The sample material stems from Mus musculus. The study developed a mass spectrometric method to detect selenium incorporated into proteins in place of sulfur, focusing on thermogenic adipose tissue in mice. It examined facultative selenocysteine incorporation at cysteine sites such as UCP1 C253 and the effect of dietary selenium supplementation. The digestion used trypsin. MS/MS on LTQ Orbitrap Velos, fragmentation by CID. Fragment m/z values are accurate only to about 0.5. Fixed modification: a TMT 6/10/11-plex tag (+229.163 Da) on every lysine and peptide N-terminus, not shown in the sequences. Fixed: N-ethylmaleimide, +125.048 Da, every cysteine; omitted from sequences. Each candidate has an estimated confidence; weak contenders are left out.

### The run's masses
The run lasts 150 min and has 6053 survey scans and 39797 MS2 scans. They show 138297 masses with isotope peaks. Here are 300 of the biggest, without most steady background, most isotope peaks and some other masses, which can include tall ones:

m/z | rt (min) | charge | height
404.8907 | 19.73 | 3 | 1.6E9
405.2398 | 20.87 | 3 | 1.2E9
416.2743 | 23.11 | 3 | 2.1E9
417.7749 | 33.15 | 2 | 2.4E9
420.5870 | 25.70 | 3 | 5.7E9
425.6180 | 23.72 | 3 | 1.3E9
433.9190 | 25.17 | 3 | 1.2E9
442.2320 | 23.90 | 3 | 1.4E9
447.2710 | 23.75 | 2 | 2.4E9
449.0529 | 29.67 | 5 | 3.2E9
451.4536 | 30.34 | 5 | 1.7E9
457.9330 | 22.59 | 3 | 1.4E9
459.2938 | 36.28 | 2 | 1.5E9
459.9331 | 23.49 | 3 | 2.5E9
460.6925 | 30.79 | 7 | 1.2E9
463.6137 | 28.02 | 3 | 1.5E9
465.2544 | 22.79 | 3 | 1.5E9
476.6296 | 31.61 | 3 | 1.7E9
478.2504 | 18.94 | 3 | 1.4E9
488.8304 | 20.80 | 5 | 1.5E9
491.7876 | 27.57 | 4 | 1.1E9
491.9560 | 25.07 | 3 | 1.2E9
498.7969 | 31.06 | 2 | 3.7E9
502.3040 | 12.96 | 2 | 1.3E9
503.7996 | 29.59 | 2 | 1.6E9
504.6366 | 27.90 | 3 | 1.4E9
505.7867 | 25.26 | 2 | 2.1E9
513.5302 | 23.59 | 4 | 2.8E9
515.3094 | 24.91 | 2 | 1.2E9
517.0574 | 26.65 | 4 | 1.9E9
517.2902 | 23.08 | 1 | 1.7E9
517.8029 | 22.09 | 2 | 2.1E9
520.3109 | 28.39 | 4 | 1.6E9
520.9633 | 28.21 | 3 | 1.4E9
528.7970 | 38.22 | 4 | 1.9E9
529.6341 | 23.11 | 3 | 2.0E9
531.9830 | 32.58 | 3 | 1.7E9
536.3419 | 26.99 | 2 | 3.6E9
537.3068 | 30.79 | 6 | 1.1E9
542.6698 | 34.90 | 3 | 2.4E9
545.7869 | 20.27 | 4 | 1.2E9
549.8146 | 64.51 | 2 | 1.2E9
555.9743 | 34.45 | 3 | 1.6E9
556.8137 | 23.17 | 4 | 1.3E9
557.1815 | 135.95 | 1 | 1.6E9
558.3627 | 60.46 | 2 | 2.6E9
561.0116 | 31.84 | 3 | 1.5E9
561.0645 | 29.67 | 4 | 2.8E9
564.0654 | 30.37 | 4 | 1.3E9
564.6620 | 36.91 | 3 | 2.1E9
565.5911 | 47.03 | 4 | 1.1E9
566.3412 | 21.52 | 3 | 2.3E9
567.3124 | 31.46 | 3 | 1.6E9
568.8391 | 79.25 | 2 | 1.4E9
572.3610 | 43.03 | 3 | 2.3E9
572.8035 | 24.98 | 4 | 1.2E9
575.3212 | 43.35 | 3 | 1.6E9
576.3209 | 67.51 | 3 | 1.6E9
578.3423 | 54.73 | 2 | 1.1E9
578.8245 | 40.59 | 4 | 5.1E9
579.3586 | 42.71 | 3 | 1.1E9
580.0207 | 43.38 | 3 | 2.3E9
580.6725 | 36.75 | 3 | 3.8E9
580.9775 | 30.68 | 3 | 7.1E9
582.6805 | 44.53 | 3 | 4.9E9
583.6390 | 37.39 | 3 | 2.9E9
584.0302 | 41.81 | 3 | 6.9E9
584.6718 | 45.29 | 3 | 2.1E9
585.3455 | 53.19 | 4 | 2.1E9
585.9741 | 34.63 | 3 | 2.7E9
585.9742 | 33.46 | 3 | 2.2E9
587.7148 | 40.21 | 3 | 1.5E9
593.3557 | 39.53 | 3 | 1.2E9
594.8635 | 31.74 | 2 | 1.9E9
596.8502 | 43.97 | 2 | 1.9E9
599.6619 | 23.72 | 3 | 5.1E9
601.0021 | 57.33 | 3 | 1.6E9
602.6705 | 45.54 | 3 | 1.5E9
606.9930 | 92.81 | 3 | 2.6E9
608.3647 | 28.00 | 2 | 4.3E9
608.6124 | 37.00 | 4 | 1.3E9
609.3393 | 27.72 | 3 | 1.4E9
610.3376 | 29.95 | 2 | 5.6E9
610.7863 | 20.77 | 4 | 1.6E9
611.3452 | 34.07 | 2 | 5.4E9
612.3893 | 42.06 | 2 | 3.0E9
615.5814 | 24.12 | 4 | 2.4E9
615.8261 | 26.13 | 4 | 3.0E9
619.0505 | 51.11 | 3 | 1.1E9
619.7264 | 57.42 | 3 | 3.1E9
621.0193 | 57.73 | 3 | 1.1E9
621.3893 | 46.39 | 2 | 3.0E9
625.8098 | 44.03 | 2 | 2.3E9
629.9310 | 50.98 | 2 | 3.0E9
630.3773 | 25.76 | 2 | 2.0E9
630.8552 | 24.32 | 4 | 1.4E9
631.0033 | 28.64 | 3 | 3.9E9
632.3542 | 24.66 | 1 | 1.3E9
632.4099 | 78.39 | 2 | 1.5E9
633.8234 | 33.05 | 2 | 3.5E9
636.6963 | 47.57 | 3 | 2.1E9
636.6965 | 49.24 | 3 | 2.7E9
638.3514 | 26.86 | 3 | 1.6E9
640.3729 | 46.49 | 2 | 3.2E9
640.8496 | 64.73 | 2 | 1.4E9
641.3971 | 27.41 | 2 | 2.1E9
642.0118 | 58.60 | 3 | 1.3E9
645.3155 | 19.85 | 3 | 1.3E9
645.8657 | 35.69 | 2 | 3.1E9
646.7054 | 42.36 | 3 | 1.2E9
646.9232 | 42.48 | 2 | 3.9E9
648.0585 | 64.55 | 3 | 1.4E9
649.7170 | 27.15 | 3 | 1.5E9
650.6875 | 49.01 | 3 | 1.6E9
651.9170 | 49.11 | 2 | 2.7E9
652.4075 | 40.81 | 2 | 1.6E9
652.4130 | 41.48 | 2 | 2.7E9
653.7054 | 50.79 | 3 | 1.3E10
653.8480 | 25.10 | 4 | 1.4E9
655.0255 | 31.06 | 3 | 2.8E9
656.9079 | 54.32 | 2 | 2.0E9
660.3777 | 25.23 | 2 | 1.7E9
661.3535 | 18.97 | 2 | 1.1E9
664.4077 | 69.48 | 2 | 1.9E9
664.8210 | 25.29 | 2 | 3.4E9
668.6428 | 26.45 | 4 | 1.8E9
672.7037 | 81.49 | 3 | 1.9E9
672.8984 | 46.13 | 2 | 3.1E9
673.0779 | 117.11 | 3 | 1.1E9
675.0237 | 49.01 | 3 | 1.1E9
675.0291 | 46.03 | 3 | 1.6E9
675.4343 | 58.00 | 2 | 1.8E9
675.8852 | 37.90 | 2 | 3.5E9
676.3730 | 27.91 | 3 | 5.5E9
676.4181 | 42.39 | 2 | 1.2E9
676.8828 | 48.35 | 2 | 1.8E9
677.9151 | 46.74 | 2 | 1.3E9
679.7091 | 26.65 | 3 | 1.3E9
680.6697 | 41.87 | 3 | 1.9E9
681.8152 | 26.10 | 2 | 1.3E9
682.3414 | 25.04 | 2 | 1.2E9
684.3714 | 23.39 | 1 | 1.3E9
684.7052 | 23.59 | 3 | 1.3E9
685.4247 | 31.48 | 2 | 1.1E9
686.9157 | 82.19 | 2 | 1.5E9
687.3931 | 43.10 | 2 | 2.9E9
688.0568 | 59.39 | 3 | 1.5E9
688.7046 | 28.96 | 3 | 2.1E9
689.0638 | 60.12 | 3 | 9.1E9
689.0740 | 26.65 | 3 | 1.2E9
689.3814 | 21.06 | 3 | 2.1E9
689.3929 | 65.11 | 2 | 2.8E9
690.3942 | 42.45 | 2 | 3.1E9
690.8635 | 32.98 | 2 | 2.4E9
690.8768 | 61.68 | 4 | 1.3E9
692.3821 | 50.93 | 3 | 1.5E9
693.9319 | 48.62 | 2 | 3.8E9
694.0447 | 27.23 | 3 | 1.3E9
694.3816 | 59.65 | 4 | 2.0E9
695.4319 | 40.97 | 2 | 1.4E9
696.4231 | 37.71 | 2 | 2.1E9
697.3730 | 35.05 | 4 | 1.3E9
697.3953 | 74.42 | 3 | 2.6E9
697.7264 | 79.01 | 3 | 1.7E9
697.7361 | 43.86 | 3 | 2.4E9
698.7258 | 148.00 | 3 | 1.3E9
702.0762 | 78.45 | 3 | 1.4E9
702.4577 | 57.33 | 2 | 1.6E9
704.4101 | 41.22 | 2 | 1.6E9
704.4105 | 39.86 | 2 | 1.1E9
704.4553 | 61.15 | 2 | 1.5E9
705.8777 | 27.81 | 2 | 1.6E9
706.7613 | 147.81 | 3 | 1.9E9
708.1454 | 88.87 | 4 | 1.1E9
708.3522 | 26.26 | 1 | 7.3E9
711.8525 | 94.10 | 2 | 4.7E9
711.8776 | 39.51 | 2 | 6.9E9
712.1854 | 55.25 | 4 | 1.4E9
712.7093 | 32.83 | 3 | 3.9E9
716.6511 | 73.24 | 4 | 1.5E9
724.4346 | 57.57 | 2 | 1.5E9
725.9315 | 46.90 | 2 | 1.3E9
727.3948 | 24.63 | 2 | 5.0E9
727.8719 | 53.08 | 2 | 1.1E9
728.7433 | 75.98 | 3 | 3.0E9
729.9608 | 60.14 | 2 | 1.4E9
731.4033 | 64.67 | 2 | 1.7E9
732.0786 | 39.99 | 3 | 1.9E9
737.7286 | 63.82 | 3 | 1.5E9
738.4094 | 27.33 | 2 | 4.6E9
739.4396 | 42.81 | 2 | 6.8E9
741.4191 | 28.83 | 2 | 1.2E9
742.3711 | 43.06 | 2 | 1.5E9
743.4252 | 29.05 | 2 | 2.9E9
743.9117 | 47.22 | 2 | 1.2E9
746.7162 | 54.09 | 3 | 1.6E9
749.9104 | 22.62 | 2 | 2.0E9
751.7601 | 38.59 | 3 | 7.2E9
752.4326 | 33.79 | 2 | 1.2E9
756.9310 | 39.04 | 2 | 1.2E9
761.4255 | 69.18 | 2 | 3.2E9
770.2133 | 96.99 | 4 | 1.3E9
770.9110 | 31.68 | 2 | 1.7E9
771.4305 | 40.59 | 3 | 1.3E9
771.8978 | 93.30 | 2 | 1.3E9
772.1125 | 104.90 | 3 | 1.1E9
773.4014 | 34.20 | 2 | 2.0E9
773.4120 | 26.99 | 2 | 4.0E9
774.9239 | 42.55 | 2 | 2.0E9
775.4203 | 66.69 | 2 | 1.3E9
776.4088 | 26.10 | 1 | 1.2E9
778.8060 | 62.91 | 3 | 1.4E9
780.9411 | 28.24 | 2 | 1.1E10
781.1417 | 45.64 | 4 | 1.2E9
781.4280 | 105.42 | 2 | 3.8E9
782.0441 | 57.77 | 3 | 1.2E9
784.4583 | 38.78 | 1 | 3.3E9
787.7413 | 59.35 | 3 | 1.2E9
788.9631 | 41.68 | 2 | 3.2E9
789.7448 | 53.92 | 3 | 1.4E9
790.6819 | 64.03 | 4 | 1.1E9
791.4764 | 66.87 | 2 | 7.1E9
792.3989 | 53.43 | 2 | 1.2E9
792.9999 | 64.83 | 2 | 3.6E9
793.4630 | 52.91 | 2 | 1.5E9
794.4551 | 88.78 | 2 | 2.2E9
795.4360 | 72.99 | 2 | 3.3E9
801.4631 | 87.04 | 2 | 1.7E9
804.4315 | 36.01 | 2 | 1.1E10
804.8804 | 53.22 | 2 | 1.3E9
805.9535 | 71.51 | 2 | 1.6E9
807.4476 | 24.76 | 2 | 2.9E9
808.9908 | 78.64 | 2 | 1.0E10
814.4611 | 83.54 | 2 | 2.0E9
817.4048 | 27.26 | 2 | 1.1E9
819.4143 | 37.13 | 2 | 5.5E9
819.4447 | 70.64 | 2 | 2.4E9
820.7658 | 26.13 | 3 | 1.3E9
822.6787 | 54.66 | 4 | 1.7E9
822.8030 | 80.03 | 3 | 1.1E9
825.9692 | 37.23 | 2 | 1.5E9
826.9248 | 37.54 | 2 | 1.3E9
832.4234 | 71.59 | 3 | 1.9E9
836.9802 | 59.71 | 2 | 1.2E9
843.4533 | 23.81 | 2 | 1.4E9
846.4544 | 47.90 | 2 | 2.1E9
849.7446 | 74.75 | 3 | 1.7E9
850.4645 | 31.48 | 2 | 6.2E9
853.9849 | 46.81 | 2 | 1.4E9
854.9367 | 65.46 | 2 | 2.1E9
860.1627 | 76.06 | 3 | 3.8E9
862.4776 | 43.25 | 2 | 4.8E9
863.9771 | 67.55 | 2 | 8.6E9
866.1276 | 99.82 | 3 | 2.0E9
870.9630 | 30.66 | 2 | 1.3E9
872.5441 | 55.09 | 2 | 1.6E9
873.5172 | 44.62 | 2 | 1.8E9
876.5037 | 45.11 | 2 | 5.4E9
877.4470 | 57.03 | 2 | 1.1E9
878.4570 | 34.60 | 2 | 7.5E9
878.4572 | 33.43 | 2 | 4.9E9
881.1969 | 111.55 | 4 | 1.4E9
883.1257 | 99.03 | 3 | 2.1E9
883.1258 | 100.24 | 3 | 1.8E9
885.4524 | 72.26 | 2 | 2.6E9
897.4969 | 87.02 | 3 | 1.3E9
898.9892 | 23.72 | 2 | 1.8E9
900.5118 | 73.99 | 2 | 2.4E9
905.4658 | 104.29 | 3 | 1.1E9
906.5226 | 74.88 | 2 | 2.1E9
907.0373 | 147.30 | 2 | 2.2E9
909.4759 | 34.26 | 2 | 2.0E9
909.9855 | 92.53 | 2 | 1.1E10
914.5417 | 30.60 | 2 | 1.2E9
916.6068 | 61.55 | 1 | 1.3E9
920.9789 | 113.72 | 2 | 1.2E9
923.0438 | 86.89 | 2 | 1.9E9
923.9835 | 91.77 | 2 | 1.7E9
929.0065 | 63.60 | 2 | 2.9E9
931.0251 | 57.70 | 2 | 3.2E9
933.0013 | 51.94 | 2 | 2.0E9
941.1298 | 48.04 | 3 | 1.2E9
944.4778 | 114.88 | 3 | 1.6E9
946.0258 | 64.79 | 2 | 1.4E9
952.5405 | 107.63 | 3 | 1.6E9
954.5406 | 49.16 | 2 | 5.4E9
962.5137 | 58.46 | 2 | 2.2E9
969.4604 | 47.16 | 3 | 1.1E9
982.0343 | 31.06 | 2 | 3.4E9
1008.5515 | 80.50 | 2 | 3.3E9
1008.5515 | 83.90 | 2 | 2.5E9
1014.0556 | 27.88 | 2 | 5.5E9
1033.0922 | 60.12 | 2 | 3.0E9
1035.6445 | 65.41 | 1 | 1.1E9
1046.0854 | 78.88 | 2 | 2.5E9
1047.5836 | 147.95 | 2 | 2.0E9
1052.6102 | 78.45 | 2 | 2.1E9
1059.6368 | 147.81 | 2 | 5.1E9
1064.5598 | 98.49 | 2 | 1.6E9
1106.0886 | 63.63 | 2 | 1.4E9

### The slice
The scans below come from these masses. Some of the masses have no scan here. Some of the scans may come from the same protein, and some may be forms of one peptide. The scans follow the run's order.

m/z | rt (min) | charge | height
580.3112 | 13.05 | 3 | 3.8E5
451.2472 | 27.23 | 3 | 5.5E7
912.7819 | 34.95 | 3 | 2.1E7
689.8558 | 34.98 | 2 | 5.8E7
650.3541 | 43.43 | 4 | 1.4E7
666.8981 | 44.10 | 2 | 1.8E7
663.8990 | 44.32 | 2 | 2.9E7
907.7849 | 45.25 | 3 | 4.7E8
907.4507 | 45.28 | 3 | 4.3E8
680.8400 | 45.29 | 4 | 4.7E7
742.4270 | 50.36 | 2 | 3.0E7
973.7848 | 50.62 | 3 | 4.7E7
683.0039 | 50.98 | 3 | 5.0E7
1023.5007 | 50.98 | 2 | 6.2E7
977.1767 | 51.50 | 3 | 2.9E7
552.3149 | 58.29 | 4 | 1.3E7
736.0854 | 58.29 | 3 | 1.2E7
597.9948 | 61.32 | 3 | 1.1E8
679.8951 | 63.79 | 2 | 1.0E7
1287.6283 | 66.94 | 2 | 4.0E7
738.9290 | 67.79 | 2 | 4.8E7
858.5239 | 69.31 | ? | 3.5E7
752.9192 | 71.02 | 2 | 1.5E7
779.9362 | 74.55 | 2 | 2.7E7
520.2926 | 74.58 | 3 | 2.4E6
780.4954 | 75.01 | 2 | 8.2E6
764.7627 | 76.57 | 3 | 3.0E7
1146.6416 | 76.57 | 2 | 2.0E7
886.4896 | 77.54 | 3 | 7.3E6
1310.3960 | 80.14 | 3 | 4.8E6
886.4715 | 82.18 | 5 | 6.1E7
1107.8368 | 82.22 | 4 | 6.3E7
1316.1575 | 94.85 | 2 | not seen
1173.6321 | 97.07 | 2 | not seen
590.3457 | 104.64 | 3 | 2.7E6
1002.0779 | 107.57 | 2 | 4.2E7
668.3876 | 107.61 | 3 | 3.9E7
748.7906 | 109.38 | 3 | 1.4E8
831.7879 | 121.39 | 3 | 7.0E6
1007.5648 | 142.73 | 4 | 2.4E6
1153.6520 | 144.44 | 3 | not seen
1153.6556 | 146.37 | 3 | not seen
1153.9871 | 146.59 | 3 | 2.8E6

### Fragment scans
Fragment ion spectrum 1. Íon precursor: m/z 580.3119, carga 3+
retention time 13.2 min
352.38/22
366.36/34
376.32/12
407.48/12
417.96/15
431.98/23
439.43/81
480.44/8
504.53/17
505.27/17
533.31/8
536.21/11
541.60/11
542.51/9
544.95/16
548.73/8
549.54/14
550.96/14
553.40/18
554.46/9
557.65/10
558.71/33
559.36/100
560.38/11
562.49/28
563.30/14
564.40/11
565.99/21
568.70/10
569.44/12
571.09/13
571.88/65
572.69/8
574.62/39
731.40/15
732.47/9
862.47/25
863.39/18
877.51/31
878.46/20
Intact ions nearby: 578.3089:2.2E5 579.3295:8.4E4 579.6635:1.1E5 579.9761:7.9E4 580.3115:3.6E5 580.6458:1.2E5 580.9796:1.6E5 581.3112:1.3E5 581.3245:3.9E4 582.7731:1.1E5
Ranked matches:
1. IHNHMPEM(+15.99)QK, 99%
What each peak is:
376.32  y1+ +K
877.51  y5+
439.43  y5++
731.40  b4+
366.36  b4++
862.47  b5+ +M
431.98  b5++
544.95  b7++ +PE
480.44  b2+ or b6++
574.62  precursor-H2O+++
732.47  b4+ iso1
863.39  b5+ iso1
878.46  y5+ iso1

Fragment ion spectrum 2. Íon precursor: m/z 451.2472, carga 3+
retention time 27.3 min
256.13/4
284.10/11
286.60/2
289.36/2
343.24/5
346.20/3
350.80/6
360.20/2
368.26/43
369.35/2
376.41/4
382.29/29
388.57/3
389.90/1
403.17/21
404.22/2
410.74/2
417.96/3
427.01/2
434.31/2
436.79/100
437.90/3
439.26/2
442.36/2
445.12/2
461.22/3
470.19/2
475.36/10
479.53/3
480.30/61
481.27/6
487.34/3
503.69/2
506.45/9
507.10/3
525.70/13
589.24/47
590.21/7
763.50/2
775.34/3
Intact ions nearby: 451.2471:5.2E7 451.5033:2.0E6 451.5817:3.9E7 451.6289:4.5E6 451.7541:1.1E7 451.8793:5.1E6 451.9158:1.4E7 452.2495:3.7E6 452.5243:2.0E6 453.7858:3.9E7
Ranked matches:
1. LHPWWGGGGR, 99%
What each peak is:
346.20  y4+
403.17  y5+ +G
775.34  y7+ +WW
436.79  y8++ +P
343.24  b1+ +L
480.30  b2+ +H
382.29  b4++ +PW
475.36  b5++ +W
589.24  y6+ or b9++
404.22  y5+ iso1
481.27  b2+ iso1

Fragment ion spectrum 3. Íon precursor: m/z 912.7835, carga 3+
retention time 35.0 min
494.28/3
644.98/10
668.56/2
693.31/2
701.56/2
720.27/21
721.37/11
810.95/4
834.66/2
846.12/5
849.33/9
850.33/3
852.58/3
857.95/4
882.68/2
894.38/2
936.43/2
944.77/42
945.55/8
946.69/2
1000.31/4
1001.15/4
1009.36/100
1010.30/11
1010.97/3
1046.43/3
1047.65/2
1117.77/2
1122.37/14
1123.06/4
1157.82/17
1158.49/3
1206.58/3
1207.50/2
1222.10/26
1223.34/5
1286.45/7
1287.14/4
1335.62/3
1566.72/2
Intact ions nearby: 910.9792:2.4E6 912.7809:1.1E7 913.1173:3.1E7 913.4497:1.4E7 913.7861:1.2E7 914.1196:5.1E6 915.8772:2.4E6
Ranked matches:
1. LNEGNSAMANGIEKEPEAQEM(+15.99), 99%
What each peak is:
494.28  y4+
720.27  y6+ +PE
849.33  y7+ +E
1206.58  y8+ +K
1335.62  y9+ +E
846.12  y13++
1046.43  b8+
644.98  b11++ +ANG
944.77  b14++ +IEK
1009.36  b15++ +E
1122.37  b17++ +PE
1157.82  b18++ +A
1222.10  b19++ +Q
721.37  y6+ iso1
850.33  y7+ iso1
1207.50  y8+ iso1

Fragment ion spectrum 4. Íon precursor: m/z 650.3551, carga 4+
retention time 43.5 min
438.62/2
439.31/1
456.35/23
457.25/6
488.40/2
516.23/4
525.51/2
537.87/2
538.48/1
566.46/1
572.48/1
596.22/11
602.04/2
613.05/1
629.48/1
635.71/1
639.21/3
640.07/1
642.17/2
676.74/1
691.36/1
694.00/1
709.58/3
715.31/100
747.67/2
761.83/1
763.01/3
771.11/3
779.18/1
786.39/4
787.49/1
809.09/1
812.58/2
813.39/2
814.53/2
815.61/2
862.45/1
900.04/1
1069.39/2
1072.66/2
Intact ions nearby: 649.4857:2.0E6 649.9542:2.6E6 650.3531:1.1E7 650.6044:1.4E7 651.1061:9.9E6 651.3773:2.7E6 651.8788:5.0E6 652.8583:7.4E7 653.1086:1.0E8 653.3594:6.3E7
Ranked matches:
1. DREFVVVGATNRPDELDPALR, 99%
What each peak is:
456.35  y4+
813.39  y7+ +ELD
763.01  y14++
537.87  b7++
709.58  b11++
525.51  b12+++ +R
596.22  b14+++ +PD
715.31  b17+++ +ELD
457.25  y4+ iso1

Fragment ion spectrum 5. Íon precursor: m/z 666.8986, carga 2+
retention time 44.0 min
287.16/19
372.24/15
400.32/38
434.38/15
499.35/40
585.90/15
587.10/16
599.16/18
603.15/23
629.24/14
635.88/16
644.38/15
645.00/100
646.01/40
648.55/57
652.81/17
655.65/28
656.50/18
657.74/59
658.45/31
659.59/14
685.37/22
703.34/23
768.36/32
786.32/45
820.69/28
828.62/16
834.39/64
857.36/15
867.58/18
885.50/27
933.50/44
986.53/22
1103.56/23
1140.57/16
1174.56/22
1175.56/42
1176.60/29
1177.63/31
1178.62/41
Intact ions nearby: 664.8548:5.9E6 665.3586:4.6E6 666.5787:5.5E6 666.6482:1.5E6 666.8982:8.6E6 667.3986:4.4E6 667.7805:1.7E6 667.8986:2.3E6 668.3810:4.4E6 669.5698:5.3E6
Ranked matches:
1. GLVWTVTTAR, 99%
What each peak is:
834.39  y7+
933.50  y8+ +V
287.16  b1+ +G
400.32  b2+ +L
499.35  b3+ +V
685.37  b4+ +W
786.32  b5+ +T
885.50  b6+ +V
986.53  b7+ +T
768.36  b5-H2O+
867.58  b6-H2O+
1140.57  b9-H2O+
372.24  a2+
657.74  precursor-H2O++

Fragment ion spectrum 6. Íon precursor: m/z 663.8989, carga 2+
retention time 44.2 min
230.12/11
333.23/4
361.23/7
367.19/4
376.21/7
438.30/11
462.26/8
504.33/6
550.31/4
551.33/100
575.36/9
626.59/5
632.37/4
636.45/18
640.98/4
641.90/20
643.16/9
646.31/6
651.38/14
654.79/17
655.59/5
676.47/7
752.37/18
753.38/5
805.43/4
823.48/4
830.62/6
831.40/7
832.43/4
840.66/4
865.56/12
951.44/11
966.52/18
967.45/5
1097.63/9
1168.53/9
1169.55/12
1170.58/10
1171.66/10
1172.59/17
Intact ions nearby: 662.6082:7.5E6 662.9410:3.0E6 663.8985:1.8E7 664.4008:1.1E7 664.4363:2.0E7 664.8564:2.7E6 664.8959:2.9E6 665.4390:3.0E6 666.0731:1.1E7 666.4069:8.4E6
Ranked matches:
1. MTLTFQK, 99%
What each peak is:
376.21  y1+ +K
504.33  y2+ +Q
651.38  y3+ +F
752.37  y4+ +T
865.56  y5+ +L
966.52  y6+ +T
361.23  b1+ +M
462.26  b2+ +T
575.36  b3+ +L
676.47  b4+ +T
823.48  b5+ +F
951.44  b6+ +Q
805.43  b5-H2O+
333.23  a1+
654.79  precursor-H2O++
753.38  y4+ iso1
967.45  y6+ iso1

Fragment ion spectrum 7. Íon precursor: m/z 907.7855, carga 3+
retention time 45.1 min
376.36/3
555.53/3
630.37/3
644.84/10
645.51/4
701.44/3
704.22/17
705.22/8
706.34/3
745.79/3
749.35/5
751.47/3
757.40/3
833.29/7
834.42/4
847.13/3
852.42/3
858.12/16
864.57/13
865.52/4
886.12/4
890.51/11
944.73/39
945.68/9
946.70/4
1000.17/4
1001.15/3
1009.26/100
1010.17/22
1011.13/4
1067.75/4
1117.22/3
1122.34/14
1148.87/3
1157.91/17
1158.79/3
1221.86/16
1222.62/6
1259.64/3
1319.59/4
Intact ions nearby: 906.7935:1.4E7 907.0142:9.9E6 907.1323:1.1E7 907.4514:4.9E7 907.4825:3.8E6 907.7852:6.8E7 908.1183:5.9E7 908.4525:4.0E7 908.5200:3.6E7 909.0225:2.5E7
Ranked matches:
1. LNEGNSAMANGIEKEPEAQEM at M+1, 98%
What each peak is:
704.22  y6+
833.29  y7+ +E
1319.59  y9+ +EK
757.40  b5+
644.84  b11++
701.44  b12++ +I
944.73  b14++ +EK
1009.26  b15++ +E
1122.34  b17++ +PE
1157.91  b18++ +A
1221.86  b19++ +Q
1000.17  b15-H2O++
705.22  y6+ iso1
834.42  y7+ iso1

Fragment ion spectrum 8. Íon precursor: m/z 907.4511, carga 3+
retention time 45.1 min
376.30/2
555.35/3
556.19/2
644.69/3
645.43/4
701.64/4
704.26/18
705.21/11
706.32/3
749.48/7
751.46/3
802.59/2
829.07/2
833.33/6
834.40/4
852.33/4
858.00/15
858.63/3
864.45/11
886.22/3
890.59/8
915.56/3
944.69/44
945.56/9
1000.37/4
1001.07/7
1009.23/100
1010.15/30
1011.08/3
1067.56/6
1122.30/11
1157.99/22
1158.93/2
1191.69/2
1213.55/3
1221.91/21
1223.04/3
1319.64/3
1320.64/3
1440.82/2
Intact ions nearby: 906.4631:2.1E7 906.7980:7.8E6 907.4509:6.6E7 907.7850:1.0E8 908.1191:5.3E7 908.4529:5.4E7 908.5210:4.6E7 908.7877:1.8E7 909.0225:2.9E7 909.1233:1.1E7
Against scan 3, the neutral mass is about 16.00 Da lighter. Shared peaks include scan 3's b14++, b15++, b17++, b18++ and b19++. Shifted by that mass: scan 3's y6+ to 704.26, y7+ to 833.33, y9+ to 1319.64.
Ranked matches:
1. LNEGNSAMANGIEKEPEAQEM, 90%
What each peak is:
704.26  y6+
833.33  y7+ +E
1319.64  y9+ +EK
802.59  y12++ +NGI
915.56  b7+
701.64  b12++
944.69  b14++ +EK
1009.23  b15++ +E
1122.30  b17++ +PE
1157.99  b18++ +A
1221.91  b19++ +Q
829.07  y13-H2O++
1213.55  b10-H2O+
1320.64  y9+ iso1

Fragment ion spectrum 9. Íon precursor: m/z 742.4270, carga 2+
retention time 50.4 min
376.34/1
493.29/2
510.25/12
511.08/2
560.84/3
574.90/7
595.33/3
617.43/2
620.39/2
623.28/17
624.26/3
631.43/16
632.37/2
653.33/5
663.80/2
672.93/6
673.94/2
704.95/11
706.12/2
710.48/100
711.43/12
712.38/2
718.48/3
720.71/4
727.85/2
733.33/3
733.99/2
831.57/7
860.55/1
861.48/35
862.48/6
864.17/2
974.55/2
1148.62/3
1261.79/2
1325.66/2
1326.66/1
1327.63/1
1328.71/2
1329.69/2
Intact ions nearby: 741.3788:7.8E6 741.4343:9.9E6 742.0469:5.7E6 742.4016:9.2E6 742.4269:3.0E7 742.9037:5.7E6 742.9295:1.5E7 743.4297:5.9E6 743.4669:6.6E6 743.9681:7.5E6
Ranked matches:
1. MKLPGYLM(+15.99)G, 99%
What each peak is:
653.33  y6+
718.48  b2+ +MK
831.57  b3+ +L
1148.62  b6+ +PGY
574.90  b6++
1261.79  b7+ +L
631.43  b7++
704.95  b8++ +M(+15.99)
733.33  precursor-H2O++

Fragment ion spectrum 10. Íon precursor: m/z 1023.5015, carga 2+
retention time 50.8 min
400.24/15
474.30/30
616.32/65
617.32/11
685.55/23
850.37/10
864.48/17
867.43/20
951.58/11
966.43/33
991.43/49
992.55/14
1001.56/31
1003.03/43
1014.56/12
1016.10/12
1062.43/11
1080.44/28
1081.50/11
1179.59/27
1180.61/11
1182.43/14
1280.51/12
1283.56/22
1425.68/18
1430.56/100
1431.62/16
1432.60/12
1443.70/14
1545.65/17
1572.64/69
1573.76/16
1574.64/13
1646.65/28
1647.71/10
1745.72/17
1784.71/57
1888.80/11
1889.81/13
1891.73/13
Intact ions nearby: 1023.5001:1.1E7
Ranked matches:
1. AVTDFTSEVTYEPDSR, 99%
What each peak is:
474.30  y4+
867.43  y7+ +TYE
966.43  y8+ +V
1182.43  y10+ +SE
1283.56  y11+ +T
1430.56  y12+ +F
1545.65  y13+ +D
1646.65  y14+ +T
1745.72  y15+ +V
400.24  b2+ +AV
616.32  b4+ +TD
864.48  b6+ +FT
951.58  b7+ +S
1080.44  b8+ +E
1179.59  b9+ +V
1280.51  b10+ +T
1443.70  b11+ +Y
1572.64  b12+ +E
1784.71  b14+ +PD
850.37  y7-NH3+
1062.43  b8-H2O+
1425.68  b11-H2O+
1014.56  precursor-H2O++
617.32  b4+ iso1
1081.50  b8+ iso1
1180.61  b9+ iso1
1431.62  y12+ iso1
1573.76  b12+ iso1
1647.71  y14+ iso1

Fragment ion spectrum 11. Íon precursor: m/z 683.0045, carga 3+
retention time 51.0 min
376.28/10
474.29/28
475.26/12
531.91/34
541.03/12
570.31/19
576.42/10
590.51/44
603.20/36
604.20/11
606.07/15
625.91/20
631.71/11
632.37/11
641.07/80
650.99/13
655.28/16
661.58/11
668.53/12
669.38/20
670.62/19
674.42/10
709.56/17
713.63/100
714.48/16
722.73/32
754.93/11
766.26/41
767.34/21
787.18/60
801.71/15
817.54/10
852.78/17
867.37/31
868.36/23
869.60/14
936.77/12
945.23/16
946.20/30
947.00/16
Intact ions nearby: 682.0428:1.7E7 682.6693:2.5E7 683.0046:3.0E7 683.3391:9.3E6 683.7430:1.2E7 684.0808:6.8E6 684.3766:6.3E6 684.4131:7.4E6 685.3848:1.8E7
Ranked matches:
1. AVTDFTSEVTYEPDSR at M+1, 90%
What each peak is:
474.29  y4+
603.20  y5+ +E
766.26  y6+ +Y
867.37  y7+ +T
541.03  b8++
590.51  b9++ +V
641.07  b10++ +T
722.73  b11++ +Y
787.18  b12++ +E
936.77  b15++ +PDS
531.91  b8-H2O++
713.63  b11-H2O++
475.26  y4+ iso1
604.20  y5+ iso1
767.34  y6+ iso1

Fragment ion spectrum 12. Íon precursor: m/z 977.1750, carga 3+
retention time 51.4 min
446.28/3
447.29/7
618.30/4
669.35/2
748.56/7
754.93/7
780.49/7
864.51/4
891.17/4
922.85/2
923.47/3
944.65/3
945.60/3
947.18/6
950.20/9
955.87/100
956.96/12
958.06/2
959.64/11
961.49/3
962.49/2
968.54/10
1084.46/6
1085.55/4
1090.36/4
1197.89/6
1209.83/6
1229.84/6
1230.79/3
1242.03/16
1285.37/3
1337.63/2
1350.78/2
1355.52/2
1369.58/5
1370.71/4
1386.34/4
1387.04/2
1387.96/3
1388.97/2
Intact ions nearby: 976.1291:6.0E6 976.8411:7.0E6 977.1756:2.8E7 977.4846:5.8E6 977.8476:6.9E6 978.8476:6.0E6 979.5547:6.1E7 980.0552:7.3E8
Ranked matches:
1. LQPTWNDLGDKYNSM(+15.99)EDAK at M+1, 35%
2. LQPTWN(+0.98)DLGDKYNSM(+15.99)EDAK, 10%
3. LQPTWNDLGDKYN(+0.98)SM(+15.99)EDAK, 5%
What each peak is (top candidate):
447.29  y2+ +AK
780.49  y9++
922.85  y12++ +LGD
1229.84  y17++
669.35  b4+
1084.46  b7+ +WND
1369.58  b10+ +LGD
945.60  b12++ +KY
1242.03  b17++
1085.55  b7+ iso1
1370.71  b10+ iso1

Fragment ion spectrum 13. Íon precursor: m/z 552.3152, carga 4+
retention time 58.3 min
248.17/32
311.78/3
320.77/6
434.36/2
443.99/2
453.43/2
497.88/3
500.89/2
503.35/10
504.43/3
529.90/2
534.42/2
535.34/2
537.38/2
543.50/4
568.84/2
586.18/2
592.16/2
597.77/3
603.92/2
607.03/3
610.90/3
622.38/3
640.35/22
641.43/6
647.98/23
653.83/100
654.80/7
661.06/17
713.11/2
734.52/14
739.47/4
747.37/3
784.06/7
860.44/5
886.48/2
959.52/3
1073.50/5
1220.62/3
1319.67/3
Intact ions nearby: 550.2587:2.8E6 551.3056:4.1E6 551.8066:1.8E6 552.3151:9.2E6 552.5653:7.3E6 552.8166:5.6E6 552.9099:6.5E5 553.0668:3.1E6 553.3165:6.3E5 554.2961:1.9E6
Ranked matches:
1. LFLHESIHNEVVDRLR, 90%
What each peak is:
886.48  y7+
603.92  b8++
661.06  b9++ +N
739.47  y6-H2O+
1319.67  y11-H2O+
640.35  y5-H2O+ or b14+++

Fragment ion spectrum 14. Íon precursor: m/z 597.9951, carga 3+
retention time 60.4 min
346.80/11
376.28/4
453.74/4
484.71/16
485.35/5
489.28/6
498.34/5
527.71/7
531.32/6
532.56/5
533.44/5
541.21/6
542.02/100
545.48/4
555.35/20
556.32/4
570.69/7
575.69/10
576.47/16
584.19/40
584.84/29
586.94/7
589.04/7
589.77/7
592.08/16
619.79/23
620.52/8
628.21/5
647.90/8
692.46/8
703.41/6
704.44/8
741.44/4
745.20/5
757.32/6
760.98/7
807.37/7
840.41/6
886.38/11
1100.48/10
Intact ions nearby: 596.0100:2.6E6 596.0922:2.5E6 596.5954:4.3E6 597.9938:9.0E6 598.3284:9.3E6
Ranked matches:
1. SICVEVDHGLLPR, 99%
What each peak is:
498.34  y4+
555.35  y5+ +G
692.46  y6+ +H
346.80  y6++
807.37  y7+ +D
453.74  y8++ +V
757.32  b4+
886.38  b5+ +E
1100.48  b7+ +VD
619.79  b8++ +H
647.90  b9++ +G
704.44  b10++ +L
760.98  b11++ +L
542.02  b7-H2O++
484.71  b6-H2O++ or b6-NH3++
592.08  precursor-H2O+++
556.32  y5+ iso1

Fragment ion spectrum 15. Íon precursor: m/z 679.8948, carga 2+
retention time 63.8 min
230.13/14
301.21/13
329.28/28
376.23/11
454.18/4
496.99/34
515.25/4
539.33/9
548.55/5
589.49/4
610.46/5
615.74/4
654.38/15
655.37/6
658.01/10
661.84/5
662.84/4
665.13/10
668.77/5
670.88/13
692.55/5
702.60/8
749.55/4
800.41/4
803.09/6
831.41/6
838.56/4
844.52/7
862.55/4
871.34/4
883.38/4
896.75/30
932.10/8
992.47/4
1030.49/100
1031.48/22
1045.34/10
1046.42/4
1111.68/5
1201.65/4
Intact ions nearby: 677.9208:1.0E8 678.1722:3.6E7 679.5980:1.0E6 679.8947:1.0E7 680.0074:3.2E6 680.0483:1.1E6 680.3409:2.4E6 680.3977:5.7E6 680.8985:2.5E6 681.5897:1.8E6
Ranked matches:
1. VPALAYWPGR, 98%
What each peak is:
515.25  y4+
749.55  y6+ +AY
862.55  y7+ +L
1030.49  y9+ +PA
610.46  b4+
844.52  b6+ +AY
301.21  a1+
329.28  b1+ or y3+
496.99  b3+ or y4-H2O+
670.88  precursor-H2O++
1031.48  y9+ iso1

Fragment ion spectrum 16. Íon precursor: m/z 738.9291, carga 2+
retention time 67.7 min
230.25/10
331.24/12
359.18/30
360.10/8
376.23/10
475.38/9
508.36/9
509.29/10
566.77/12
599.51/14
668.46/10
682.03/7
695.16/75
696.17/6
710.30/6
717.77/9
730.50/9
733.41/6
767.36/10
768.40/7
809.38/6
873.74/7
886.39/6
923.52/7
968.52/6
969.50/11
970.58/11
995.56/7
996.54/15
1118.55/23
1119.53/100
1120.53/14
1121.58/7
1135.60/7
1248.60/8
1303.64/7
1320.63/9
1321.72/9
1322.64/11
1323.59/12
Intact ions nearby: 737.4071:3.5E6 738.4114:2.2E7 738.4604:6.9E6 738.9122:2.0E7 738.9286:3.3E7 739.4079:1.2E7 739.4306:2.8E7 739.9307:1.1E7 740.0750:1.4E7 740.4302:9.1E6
Ranked matches:
1. EPVLVCPPLR, 90%
What each peak is:
710.30  y5+
809.38  y6+ +V
1118.55  y9+ +PVL
359.18  b1+ +E
668.46  b4+ +PVL
767.36  b5+ +V
995.56  b6+ +C
331.24  a1+
360.10  b1+ iso1

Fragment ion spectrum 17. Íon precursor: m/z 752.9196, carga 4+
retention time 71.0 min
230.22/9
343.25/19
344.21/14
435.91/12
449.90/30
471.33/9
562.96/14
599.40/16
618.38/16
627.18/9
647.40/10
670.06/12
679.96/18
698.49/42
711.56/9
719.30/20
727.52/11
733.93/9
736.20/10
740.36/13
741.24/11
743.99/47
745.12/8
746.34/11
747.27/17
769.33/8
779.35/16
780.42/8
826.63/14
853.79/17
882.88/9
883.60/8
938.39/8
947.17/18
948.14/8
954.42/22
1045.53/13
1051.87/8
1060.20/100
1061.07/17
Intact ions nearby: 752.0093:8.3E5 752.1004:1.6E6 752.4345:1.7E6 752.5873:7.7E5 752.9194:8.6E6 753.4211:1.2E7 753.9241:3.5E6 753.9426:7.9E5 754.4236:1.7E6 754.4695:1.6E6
Ranked matches: no confident match

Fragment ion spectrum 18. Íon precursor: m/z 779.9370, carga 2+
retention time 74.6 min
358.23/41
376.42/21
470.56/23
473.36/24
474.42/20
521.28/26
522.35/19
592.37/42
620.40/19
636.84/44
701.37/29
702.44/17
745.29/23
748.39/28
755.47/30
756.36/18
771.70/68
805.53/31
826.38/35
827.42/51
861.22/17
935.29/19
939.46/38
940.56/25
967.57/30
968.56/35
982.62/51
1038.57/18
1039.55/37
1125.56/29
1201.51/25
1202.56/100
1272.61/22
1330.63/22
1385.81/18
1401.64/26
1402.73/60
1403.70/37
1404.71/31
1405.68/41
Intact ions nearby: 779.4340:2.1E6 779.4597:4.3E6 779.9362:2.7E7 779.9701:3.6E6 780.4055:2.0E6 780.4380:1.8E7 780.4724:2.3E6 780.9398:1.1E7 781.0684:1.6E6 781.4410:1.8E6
Ranked matches:
1. QYAYALANFIR, 99%
What each peak is:
620.40  y5+
967.57  y8+ +YAL
1038.57  y9+ +A
1201.51  y10+ +Y
358.23  b1+ +Q
521.28  b2+ +Y
592.37  b3+ +A
755.47  b4+ +Y
826.38  b5+ +A
939.46  b6+ +L
756.36  b4+ iso1
940.56  b6+ iso1

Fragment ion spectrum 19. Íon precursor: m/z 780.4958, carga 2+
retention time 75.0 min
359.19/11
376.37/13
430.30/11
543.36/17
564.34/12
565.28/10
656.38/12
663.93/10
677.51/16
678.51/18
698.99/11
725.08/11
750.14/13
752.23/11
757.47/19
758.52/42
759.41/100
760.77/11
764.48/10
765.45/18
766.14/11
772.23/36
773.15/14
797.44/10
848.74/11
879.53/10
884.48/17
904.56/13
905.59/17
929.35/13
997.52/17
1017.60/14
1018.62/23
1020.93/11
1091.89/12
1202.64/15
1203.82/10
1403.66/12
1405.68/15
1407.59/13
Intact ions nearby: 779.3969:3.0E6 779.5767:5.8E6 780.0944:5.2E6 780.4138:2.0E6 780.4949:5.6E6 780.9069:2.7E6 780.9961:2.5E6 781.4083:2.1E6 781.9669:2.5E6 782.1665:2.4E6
Ranked matches:
1. EAILQVITSK, 99%
What each peak is:
376.37  y1+ +K
564.34  y3+ +TS
677.51  y4+ +I
904.56  y6+ +QV
1017.60  y7+ +L
359.19  b1+ +E
430.30  b2+ +A
543.36  b3+ +I
656.38  b4+ +L
758.52  y5-H2O+
759.41  y5-NH3+

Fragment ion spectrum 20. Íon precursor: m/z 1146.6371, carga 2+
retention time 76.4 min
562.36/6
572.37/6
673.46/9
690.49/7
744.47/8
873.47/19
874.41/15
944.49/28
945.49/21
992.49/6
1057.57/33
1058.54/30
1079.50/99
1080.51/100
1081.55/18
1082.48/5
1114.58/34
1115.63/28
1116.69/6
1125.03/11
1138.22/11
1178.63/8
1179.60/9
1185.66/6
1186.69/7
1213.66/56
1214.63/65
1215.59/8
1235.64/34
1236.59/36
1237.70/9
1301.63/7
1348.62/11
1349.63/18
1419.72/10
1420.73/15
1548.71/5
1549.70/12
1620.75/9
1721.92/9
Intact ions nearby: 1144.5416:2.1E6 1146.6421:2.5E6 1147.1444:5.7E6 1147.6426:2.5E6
Ranked matches:
1. TIQTAEALGVPYEQWK, 99%
What each peak is:
562.36  y2+ +WK
690.49  y3+ +Q
1079.50  y6+ +PYE
1178.63  y7+ +V
1235.64  y8+ +G
1348.62  y9+ +L
1419.72  y10+ +A
1548.71  y11+ +E
572.37  b3+ +TIQ
673.46  b4+ +T
744.47  b5+ +A
873.47  b6+ +E
944.49  b7+ +A
1057.57  b8+ +L
1114.58  b9+ +G
1213.66  b10+ +V
1185.66  a10+
945.49  b7+ iso1
1115.63  b9+ iso1

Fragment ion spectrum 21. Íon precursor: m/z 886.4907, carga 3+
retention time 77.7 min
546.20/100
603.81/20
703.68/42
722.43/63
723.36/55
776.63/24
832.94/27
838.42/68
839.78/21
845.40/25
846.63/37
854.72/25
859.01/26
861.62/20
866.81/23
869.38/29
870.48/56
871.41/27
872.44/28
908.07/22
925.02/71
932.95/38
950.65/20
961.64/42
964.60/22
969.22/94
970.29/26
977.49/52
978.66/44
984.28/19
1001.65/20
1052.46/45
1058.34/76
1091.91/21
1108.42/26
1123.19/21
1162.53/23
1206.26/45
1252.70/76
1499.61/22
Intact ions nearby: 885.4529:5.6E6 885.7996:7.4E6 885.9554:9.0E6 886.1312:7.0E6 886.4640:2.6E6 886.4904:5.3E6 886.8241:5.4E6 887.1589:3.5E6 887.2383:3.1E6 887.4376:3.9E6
Ranked matches:
1. TLYDFPGNDAEDLPFKK, 85%
What each peak is:
977.49  y4+
603.81  y6++ +DL
703.68  y8++ +AE
846.63  y11++ +GND
776.63  y16+++
722.43  b4+
869.38  b5+ +F
1252.70  b9+

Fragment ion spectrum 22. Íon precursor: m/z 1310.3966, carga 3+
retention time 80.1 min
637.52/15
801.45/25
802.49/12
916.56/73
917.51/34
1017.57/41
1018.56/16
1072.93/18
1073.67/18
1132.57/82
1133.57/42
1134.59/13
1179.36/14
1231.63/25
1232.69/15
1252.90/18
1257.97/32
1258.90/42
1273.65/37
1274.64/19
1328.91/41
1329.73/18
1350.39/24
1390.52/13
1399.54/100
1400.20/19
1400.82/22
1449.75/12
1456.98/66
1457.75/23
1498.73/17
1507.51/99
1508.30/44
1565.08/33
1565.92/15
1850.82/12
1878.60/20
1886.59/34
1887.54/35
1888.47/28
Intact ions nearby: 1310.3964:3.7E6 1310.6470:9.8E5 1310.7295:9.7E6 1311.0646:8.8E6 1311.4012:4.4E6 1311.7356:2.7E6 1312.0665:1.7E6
Ranked matches: no peptide assigned

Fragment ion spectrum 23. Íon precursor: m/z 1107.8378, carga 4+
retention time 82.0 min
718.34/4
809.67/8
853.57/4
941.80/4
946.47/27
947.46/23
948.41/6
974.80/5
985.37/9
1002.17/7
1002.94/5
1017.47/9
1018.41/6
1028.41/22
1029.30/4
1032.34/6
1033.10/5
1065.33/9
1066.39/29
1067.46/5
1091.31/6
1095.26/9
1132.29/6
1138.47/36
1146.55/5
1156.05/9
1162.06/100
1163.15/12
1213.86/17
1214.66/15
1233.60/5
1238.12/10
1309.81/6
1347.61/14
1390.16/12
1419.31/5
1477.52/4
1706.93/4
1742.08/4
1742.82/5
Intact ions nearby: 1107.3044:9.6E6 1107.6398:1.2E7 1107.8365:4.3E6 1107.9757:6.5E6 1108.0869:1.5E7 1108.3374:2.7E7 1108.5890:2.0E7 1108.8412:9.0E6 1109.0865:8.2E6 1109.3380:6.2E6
Ranked matches:
1. RVEIQVPKPAEAPNCPLPSQTLENSEAPMSQLQSR, 90%
What each peak is:
718.34  y6+
946.47  y8+ +PM
1017.47  y9+ +A
1146.55  y10+ +E
1233.60  y11+ +S
1347.61  y12+ +N
1002.17  y18++
853.57  b11++
1213.86  b17++
809.67  b17+++
1095.26  b25+++
1742.08  b27++ +EA
1162.06  b27+++
1390.16  b33+++
1018.41  y9+ iso1

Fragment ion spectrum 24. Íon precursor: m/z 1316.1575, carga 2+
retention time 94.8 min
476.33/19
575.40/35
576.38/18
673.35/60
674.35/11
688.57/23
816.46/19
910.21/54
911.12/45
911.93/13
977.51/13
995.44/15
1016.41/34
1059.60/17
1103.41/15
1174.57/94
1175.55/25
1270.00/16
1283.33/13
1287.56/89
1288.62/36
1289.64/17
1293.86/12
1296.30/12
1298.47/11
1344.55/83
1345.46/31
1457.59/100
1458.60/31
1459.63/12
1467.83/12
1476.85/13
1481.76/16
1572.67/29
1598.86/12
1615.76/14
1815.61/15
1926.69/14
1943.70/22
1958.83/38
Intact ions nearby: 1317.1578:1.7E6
Ranked matches:
1. FVVIQNEDLGPSSPMDSTFYR, 99%
What each peak is:
673.35  y5+
1016.41  y8+ +PMD
1103.41  y9+ +S
1287.56  y11+ +PS
1344.55  y12+ +G
1457.59  y13+ +L
1572.67  y14+ +D
1815.61  y16+ +NE
1943.70  y17+ +Q
476.33  b2+ +FV
575.40  b3+ +V
688.57  b4+ +I
816.46  b5+ +Q
1059.60  b7+ +NE
1174.57  b8+ +D
1615.76  b13+
1958.83  b16+ +PMD
1926.69  y17-NH3+
1598.86  b13-NH3+
576.38  b3+ iso1
674.35  y5+ iso1
1175.55  b8+ iso1
1288.62  y11+ iso1
1345.46  y12+ iso1
1458.60  y13+ iso1

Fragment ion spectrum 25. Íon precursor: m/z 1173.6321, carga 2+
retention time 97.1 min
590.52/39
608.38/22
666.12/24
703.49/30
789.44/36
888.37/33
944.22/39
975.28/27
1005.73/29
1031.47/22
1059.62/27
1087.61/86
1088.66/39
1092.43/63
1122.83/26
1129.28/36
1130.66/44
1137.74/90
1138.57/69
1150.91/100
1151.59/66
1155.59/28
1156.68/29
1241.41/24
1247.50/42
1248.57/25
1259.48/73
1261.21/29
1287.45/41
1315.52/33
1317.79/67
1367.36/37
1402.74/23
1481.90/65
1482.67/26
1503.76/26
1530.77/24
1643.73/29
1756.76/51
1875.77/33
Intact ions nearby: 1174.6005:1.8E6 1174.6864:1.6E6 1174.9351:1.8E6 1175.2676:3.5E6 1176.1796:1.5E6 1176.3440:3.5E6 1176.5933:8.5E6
Ranked matches:
1. LQGSCTSCPSSIITLK, 99%
What each peak is:
590.52  y3+ +TLK
703.49  y4+ +I
1087.61  y8+
1315.52  y9+ +C
1402.74  y10+ +S
1503.76  y11+ +T
1875.77  y14+ +GSC
944.22  b6+
1031.47  b7+ +S
1259.48  b8+ +C
1530.77  b11+ +PSS
1643.73  b12+ +I
1756.76  b13+ +I
1241.41  b8-H2O+
1088.66  y8+ iso1

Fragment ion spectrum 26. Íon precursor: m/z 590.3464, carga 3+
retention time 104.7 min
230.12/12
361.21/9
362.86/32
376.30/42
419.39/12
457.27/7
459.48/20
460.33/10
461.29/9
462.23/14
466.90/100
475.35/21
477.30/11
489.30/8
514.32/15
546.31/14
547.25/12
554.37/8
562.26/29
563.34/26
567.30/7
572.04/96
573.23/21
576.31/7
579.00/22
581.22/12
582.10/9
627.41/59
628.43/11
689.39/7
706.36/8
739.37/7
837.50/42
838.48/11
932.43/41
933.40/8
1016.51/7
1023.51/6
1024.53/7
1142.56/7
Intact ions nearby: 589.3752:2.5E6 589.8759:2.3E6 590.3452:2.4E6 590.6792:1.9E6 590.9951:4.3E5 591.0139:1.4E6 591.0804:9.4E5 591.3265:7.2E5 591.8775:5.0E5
Ranked matches:
1. GVQIPLPEGIN(+0.98)FVR, 75%
What each peak is:
932.43  y8+
466.90  y8++
1142.56  y10+ +PL
572.04  y10++
514.32  b3+ +GVQ
627.41  b4+ +I
362.86  b5++ +P
837.50  b6+ +L
419.39  b6++
689.39  y6-NH3+
739.37  b12-H2O++
838.48  b6+ iso1
933.40  y8+ iso1

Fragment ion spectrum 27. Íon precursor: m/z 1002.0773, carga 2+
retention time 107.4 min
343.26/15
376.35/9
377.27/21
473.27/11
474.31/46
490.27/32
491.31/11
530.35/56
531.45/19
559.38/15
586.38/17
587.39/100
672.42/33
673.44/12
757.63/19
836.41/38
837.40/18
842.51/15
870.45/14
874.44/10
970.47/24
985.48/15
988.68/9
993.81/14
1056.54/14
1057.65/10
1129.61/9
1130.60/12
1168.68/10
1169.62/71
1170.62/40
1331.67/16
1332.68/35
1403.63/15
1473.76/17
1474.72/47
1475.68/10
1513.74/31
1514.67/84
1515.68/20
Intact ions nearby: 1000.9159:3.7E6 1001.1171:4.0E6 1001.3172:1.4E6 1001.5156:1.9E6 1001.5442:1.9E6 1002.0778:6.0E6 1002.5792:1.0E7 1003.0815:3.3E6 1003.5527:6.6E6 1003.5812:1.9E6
Ranked matches:
1. FIPGLQMLSDAAPGK, 99%
What each peak is:
376.35  y1+ +K
530.35  y3+ +PG
672.42  y5+ +AA
874.44  y7+ +SD
1513.74  y13+
377.27  b1+ +F
490.27  b2+ +I
587.39  b3+ +P
1129.61  b8+
1331.67  b10+ +SD
1473.76  b12+ +AA
970.47  y8-NH3+
473.27  b2-NH3+
559.38  a3+
757.63  y13++ or b5+
491.31  b2+ iso1
531.45  y3+ iso1
673.44  y5+ iso1

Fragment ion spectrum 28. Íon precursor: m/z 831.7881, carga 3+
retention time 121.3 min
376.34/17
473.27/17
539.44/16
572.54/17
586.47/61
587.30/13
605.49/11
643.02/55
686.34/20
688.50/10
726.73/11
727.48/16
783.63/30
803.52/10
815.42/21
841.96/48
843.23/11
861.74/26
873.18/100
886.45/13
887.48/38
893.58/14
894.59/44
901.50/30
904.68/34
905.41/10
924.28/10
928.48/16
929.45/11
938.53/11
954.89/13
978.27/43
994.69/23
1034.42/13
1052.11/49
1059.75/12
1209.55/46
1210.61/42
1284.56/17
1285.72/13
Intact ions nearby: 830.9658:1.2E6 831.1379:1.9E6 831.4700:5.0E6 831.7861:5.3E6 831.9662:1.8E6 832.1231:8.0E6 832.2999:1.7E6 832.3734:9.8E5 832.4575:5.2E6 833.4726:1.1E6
Ranked matches:
1. IGDQEFDHLPALLEFYK, 98%
What each peak is:
376.34  y1+ +K
539.44  y2+ +Y
686.34  y3+ +F
815.42  y4+ +E
928.48  y5+ +L
1209.55  y8+ +PAL
605.49  y8++
861.74  y12++
1034.42  b7+
586.47  b8++ +H
1284.56  b9+ +L
643.02  b9++
726.73  b11++ +PA
783.63  b12++ +L
904.68  b14++ +LE
978.27  b15++ +F
1059.75  b16++ +Y
901.50  b6-H2O+
929.45  y5+ iso1
1210.61  y8+ iso1
1285.72  b9+ iso1

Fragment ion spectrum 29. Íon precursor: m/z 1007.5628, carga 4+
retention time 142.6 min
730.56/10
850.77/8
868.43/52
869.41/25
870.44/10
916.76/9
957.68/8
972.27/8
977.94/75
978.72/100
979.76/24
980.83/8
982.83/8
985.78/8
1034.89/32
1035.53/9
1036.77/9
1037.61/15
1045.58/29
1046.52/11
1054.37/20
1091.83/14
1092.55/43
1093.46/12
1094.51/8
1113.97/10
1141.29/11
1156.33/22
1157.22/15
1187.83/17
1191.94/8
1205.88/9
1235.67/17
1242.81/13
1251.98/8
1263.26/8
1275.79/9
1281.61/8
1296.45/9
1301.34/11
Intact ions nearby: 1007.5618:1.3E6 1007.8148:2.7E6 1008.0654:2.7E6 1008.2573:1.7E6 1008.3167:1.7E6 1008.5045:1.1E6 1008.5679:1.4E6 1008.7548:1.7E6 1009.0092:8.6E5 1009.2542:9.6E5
Ranked matches:
1. SIYFQPPSFYVSAQDLPNIENGGVAVLTGKK, 90%
What each peak is:
977.94  y15++
1034.89  y16++ +L
1092.55  y17++ +D
1156.33  y18++ +Q
1191.94  y19++ +A
1235.67  y20++ +S
868.43  b5+
1045.58  b7-NH3+
869.41  b5+ iso1
1046.52  b7-NH3+ iso1

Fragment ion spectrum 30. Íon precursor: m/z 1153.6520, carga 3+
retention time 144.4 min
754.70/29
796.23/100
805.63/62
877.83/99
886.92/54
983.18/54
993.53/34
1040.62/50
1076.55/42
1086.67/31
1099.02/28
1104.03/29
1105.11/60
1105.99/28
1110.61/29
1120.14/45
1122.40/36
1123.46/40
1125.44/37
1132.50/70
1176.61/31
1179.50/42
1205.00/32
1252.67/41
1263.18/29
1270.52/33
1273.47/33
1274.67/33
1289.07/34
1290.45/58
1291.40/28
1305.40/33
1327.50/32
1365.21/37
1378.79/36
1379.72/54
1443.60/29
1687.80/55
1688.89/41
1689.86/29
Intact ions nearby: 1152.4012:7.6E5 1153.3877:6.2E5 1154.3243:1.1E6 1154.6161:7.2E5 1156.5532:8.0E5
Ranked matches:
1. QKHDGTVGLLTYPVLQAADILCYK, 90%
What each peak is:
993.53  y5+
1179.50  y7+ +AD
1378.79  y9+ +QA
1687.80  y12+ +PVL
1125.44  b6+
886.92  b12++
1105.11  b16++
1176.61  b18++ +AA
1290.45  b20++ +DI
754.70  b10++ or b17-H2O+++
1688.89  y12+ iso1

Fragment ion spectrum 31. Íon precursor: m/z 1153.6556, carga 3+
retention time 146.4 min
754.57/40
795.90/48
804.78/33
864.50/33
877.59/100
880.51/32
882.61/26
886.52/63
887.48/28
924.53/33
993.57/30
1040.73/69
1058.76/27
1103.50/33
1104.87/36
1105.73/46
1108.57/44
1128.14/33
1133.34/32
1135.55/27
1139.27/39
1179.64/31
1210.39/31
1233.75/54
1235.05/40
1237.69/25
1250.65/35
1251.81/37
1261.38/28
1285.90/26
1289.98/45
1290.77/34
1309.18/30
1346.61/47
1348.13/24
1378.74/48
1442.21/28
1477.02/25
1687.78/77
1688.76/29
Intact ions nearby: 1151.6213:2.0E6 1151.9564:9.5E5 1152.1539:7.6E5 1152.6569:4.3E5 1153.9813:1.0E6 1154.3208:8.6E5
Same precursor as scan 30, but 2 min later. Shared peaks include scan 30's b12++, y5+, y7+, y9+ and y12+.
Ranked matches:
1. QKHDGTVGLLTYPVLQAADILCYK, 90%
What each peak is:
880.51  y4+
993.57  y5+ +I
1108.57  y6+ +D
1179.64  y7+ +A
1250.65  y8+ +A
1378.74  y9+ +Q
1687.78  y12+ +PVL
754.57  b10++
886.52  b12++ +TY
1233.75  b19++
1346.61  b21++ +IL
1237.69  y20-H2O++
1688.76  y12+ iso1

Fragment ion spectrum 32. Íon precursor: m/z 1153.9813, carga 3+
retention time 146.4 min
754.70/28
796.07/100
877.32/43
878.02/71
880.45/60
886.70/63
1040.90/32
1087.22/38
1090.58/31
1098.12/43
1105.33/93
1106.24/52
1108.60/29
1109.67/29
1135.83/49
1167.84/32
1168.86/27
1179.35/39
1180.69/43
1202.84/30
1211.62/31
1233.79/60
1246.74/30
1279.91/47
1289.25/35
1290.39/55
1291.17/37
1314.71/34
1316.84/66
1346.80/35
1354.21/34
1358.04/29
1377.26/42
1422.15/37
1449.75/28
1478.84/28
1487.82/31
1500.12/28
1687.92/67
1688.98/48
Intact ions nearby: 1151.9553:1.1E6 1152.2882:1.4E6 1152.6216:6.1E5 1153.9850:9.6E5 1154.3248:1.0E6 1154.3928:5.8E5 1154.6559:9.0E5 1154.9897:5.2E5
Ranked matches:
1. QKHDGTVGLLTYPVLQAADILCYK at M+1, 60%
2. QKHDGTVGLLTYPVLQ(+0.98)AADILCYK, 10%
3. Q(+0.98)KHDGTVGLLTYPVLQAADILCYK, 5%
What each peak is (top candidate):
880.45  y4+
1108.60  y6+ +DI
1687.92  y12+
1167.84  y18++
1246.74  y20++ +GT
754.70  b10++
886.70  b12++ +TY
1040.90  b15++ +PVL
1105.33  b16++ +Q
1233.79  b19++ +AAD
1290.39  b20++ +I
1346.80  b21++ +L
1688.98  y12+ iso1

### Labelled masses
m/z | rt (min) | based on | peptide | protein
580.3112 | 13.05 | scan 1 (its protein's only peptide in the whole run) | IHNHMPEM(+15.99)QK | Oxa1l (rests on one peptide)
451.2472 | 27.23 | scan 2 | LHPWWGGGGR | Gls
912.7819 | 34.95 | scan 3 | LNEGNSAMANGIEKEPEAQEM(+15.99) | Septin9
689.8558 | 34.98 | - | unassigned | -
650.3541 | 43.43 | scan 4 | DREFVVVGATNRPDELDPALR | Afg2b
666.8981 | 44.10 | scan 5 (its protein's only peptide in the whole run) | GLVWTVTTAR | Slc26a11 (rests on one peptide)
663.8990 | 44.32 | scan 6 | MTLTFQK | Tfb1m
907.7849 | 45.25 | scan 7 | LNEGNSAMANGIEKEPEAQEM at M+1 | Septin9
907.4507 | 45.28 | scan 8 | LNEGNSAMANGIEKEPEAQEM | Septin9
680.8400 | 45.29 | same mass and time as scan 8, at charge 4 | LNEGNSAMANGIEKEPEAQEM | Septin9
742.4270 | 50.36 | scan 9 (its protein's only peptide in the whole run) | MKLPGYLM(+15.99)G | Ostc (rests on one peptide)
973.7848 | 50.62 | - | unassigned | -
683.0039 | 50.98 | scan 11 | AVTDFTSEVTYEPDSR at M+1 | Wars2
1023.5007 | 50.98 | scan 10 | AVTDFTSEVTYEPDSR | Wars2
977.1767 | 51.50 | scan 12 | LQPTWNDLGDKYNSM(+15.99)EDAK at M+1 (only a guess) | Txndc5, if the peptide is right
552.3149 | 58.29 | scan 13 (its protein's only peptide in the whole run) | LFLHESIHNEVVDRLR | Aldh7a1 (rests on one peptide)
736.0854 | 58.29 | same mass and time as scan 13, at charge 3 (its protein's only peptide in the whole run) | LFLHESIHNEVVDRLR | Aldh7a1 (rests on one peptide)
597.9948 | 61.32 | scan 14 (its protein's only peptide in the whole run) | SICVEVDHGLLPR | Thrsp (rests on one peptide)
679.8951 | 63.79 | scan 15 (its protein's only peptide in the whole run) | VPALAYWPGR | Arsg (rests on one peptide)
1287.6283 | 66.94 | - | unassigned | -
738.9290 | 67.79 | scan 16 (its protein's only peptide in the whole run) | EPVLVCPPLR | Mrpl50 (rests on one peptide)
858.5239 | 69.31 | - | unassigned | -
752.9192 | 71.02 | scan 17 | unassigned | -
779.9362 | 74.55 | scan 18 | QYAYALANFIR | Pfkfb1
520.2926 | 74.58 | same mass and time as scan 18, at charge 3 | QYAYALANFIR | Pfkfb1
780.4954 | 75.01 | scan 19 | EAILQVITSK | Afg2b
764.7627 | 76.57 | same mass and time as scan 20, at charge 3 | TIQTAEALGVPYEQWK | Pfkfb1
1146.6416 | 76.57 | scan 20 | TIQTAEALGVPYEQWK | Pfkfb1
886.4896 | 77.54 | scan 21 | TLYDFPGNDAEDLPFKK | Crkl
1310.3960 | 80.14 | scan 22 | unassigned | -
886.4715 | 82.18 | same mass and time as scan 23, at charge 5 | RVEIQVPKPAEAPNCPLPSQTLENSEAPMSQLQSR | Septin9
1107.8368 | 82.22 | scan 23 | RVEIQVPKPAEAPNCPLPSQTLENSEAPMSQLQSR | Septin9
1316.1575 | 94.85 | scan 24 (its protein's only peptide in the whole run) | FVVIQNEDLGPSSPMDSTFYR | Erbb2 (rests on one peptide)
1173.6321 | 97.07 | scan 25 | LQGSCTSCPSSIITLK | Nfu1
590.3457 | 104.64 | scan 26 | GVQIPLPEGIN(+0.98)FVR (uncertain) | Pltp, if the peptide is right
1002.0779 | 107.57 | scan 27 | FIPGLQMLSDAAPGK | Tfb1m
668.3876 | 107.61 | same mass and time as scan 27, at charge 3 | FIPGLQMLSDAAPGK | Tfb1m
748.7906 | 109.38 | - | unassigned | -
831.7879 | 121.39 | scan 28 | IGDQEFDHLPALLEFYK | Crkl
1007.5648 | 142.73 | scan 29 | SIYFQPPSFYVSAQDLPNIENGGVAVLTGKK | Aifm1
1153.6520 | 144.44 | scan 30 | QKHDGTVGLLTYPVLQAADILCYK | Wars2
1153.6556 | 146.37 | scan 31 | QKHDGTVGLLTYPVLQAADILCYK | Wars2
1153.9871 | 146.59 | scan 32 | QKHDGTVGLLTYPVLQAADILCYK at M+1 (uncertain) | Wars2, if the peptide is right

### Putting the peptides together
- Scans 3, 7, 8 and 23: 2 peptides of Septin-9 (Septin9, Q80UG5). These scans cover residues 188-222 and 563-583 of its 583 residues.
- Scans 4 and 19: 2 peptides of ATPase family gene 2 protein homolog B (Afg2b, A0A7N9VSG0). These scans cover residues 330-350 and 370-379 of its 747 residues.
- Scans 6 and 27: 2 peptides of Dimethyladenosine transferase 1, mitochondrial (Tfb1m, Q8JZM0). These scans cover residues 90-104 and 172-178 of its 345 residues.
- Scans 10, 11, 30 and 31: 2 peptides of Tryptophan--tRNA ligase, mitochondrial (Wars2, Q9CYK1). These scans cover residues 149-172 and 254-269 of its 360 residues. Scan 32 may belong here too.
- Scans 18 and 20: 2 peptides of 6-phosphofructo-2-kinase/fructose-2,6-bisphosphatase 1 (Pfkfb1, P70266). These scans cover residues 282-292 and 309-324 of its 471 residues.
- Scans 21 and 28: 2 peptides of Crk-like protein (Crkl, P47941). These scans cover residues 73-89 and 130-146 of its 303 residues.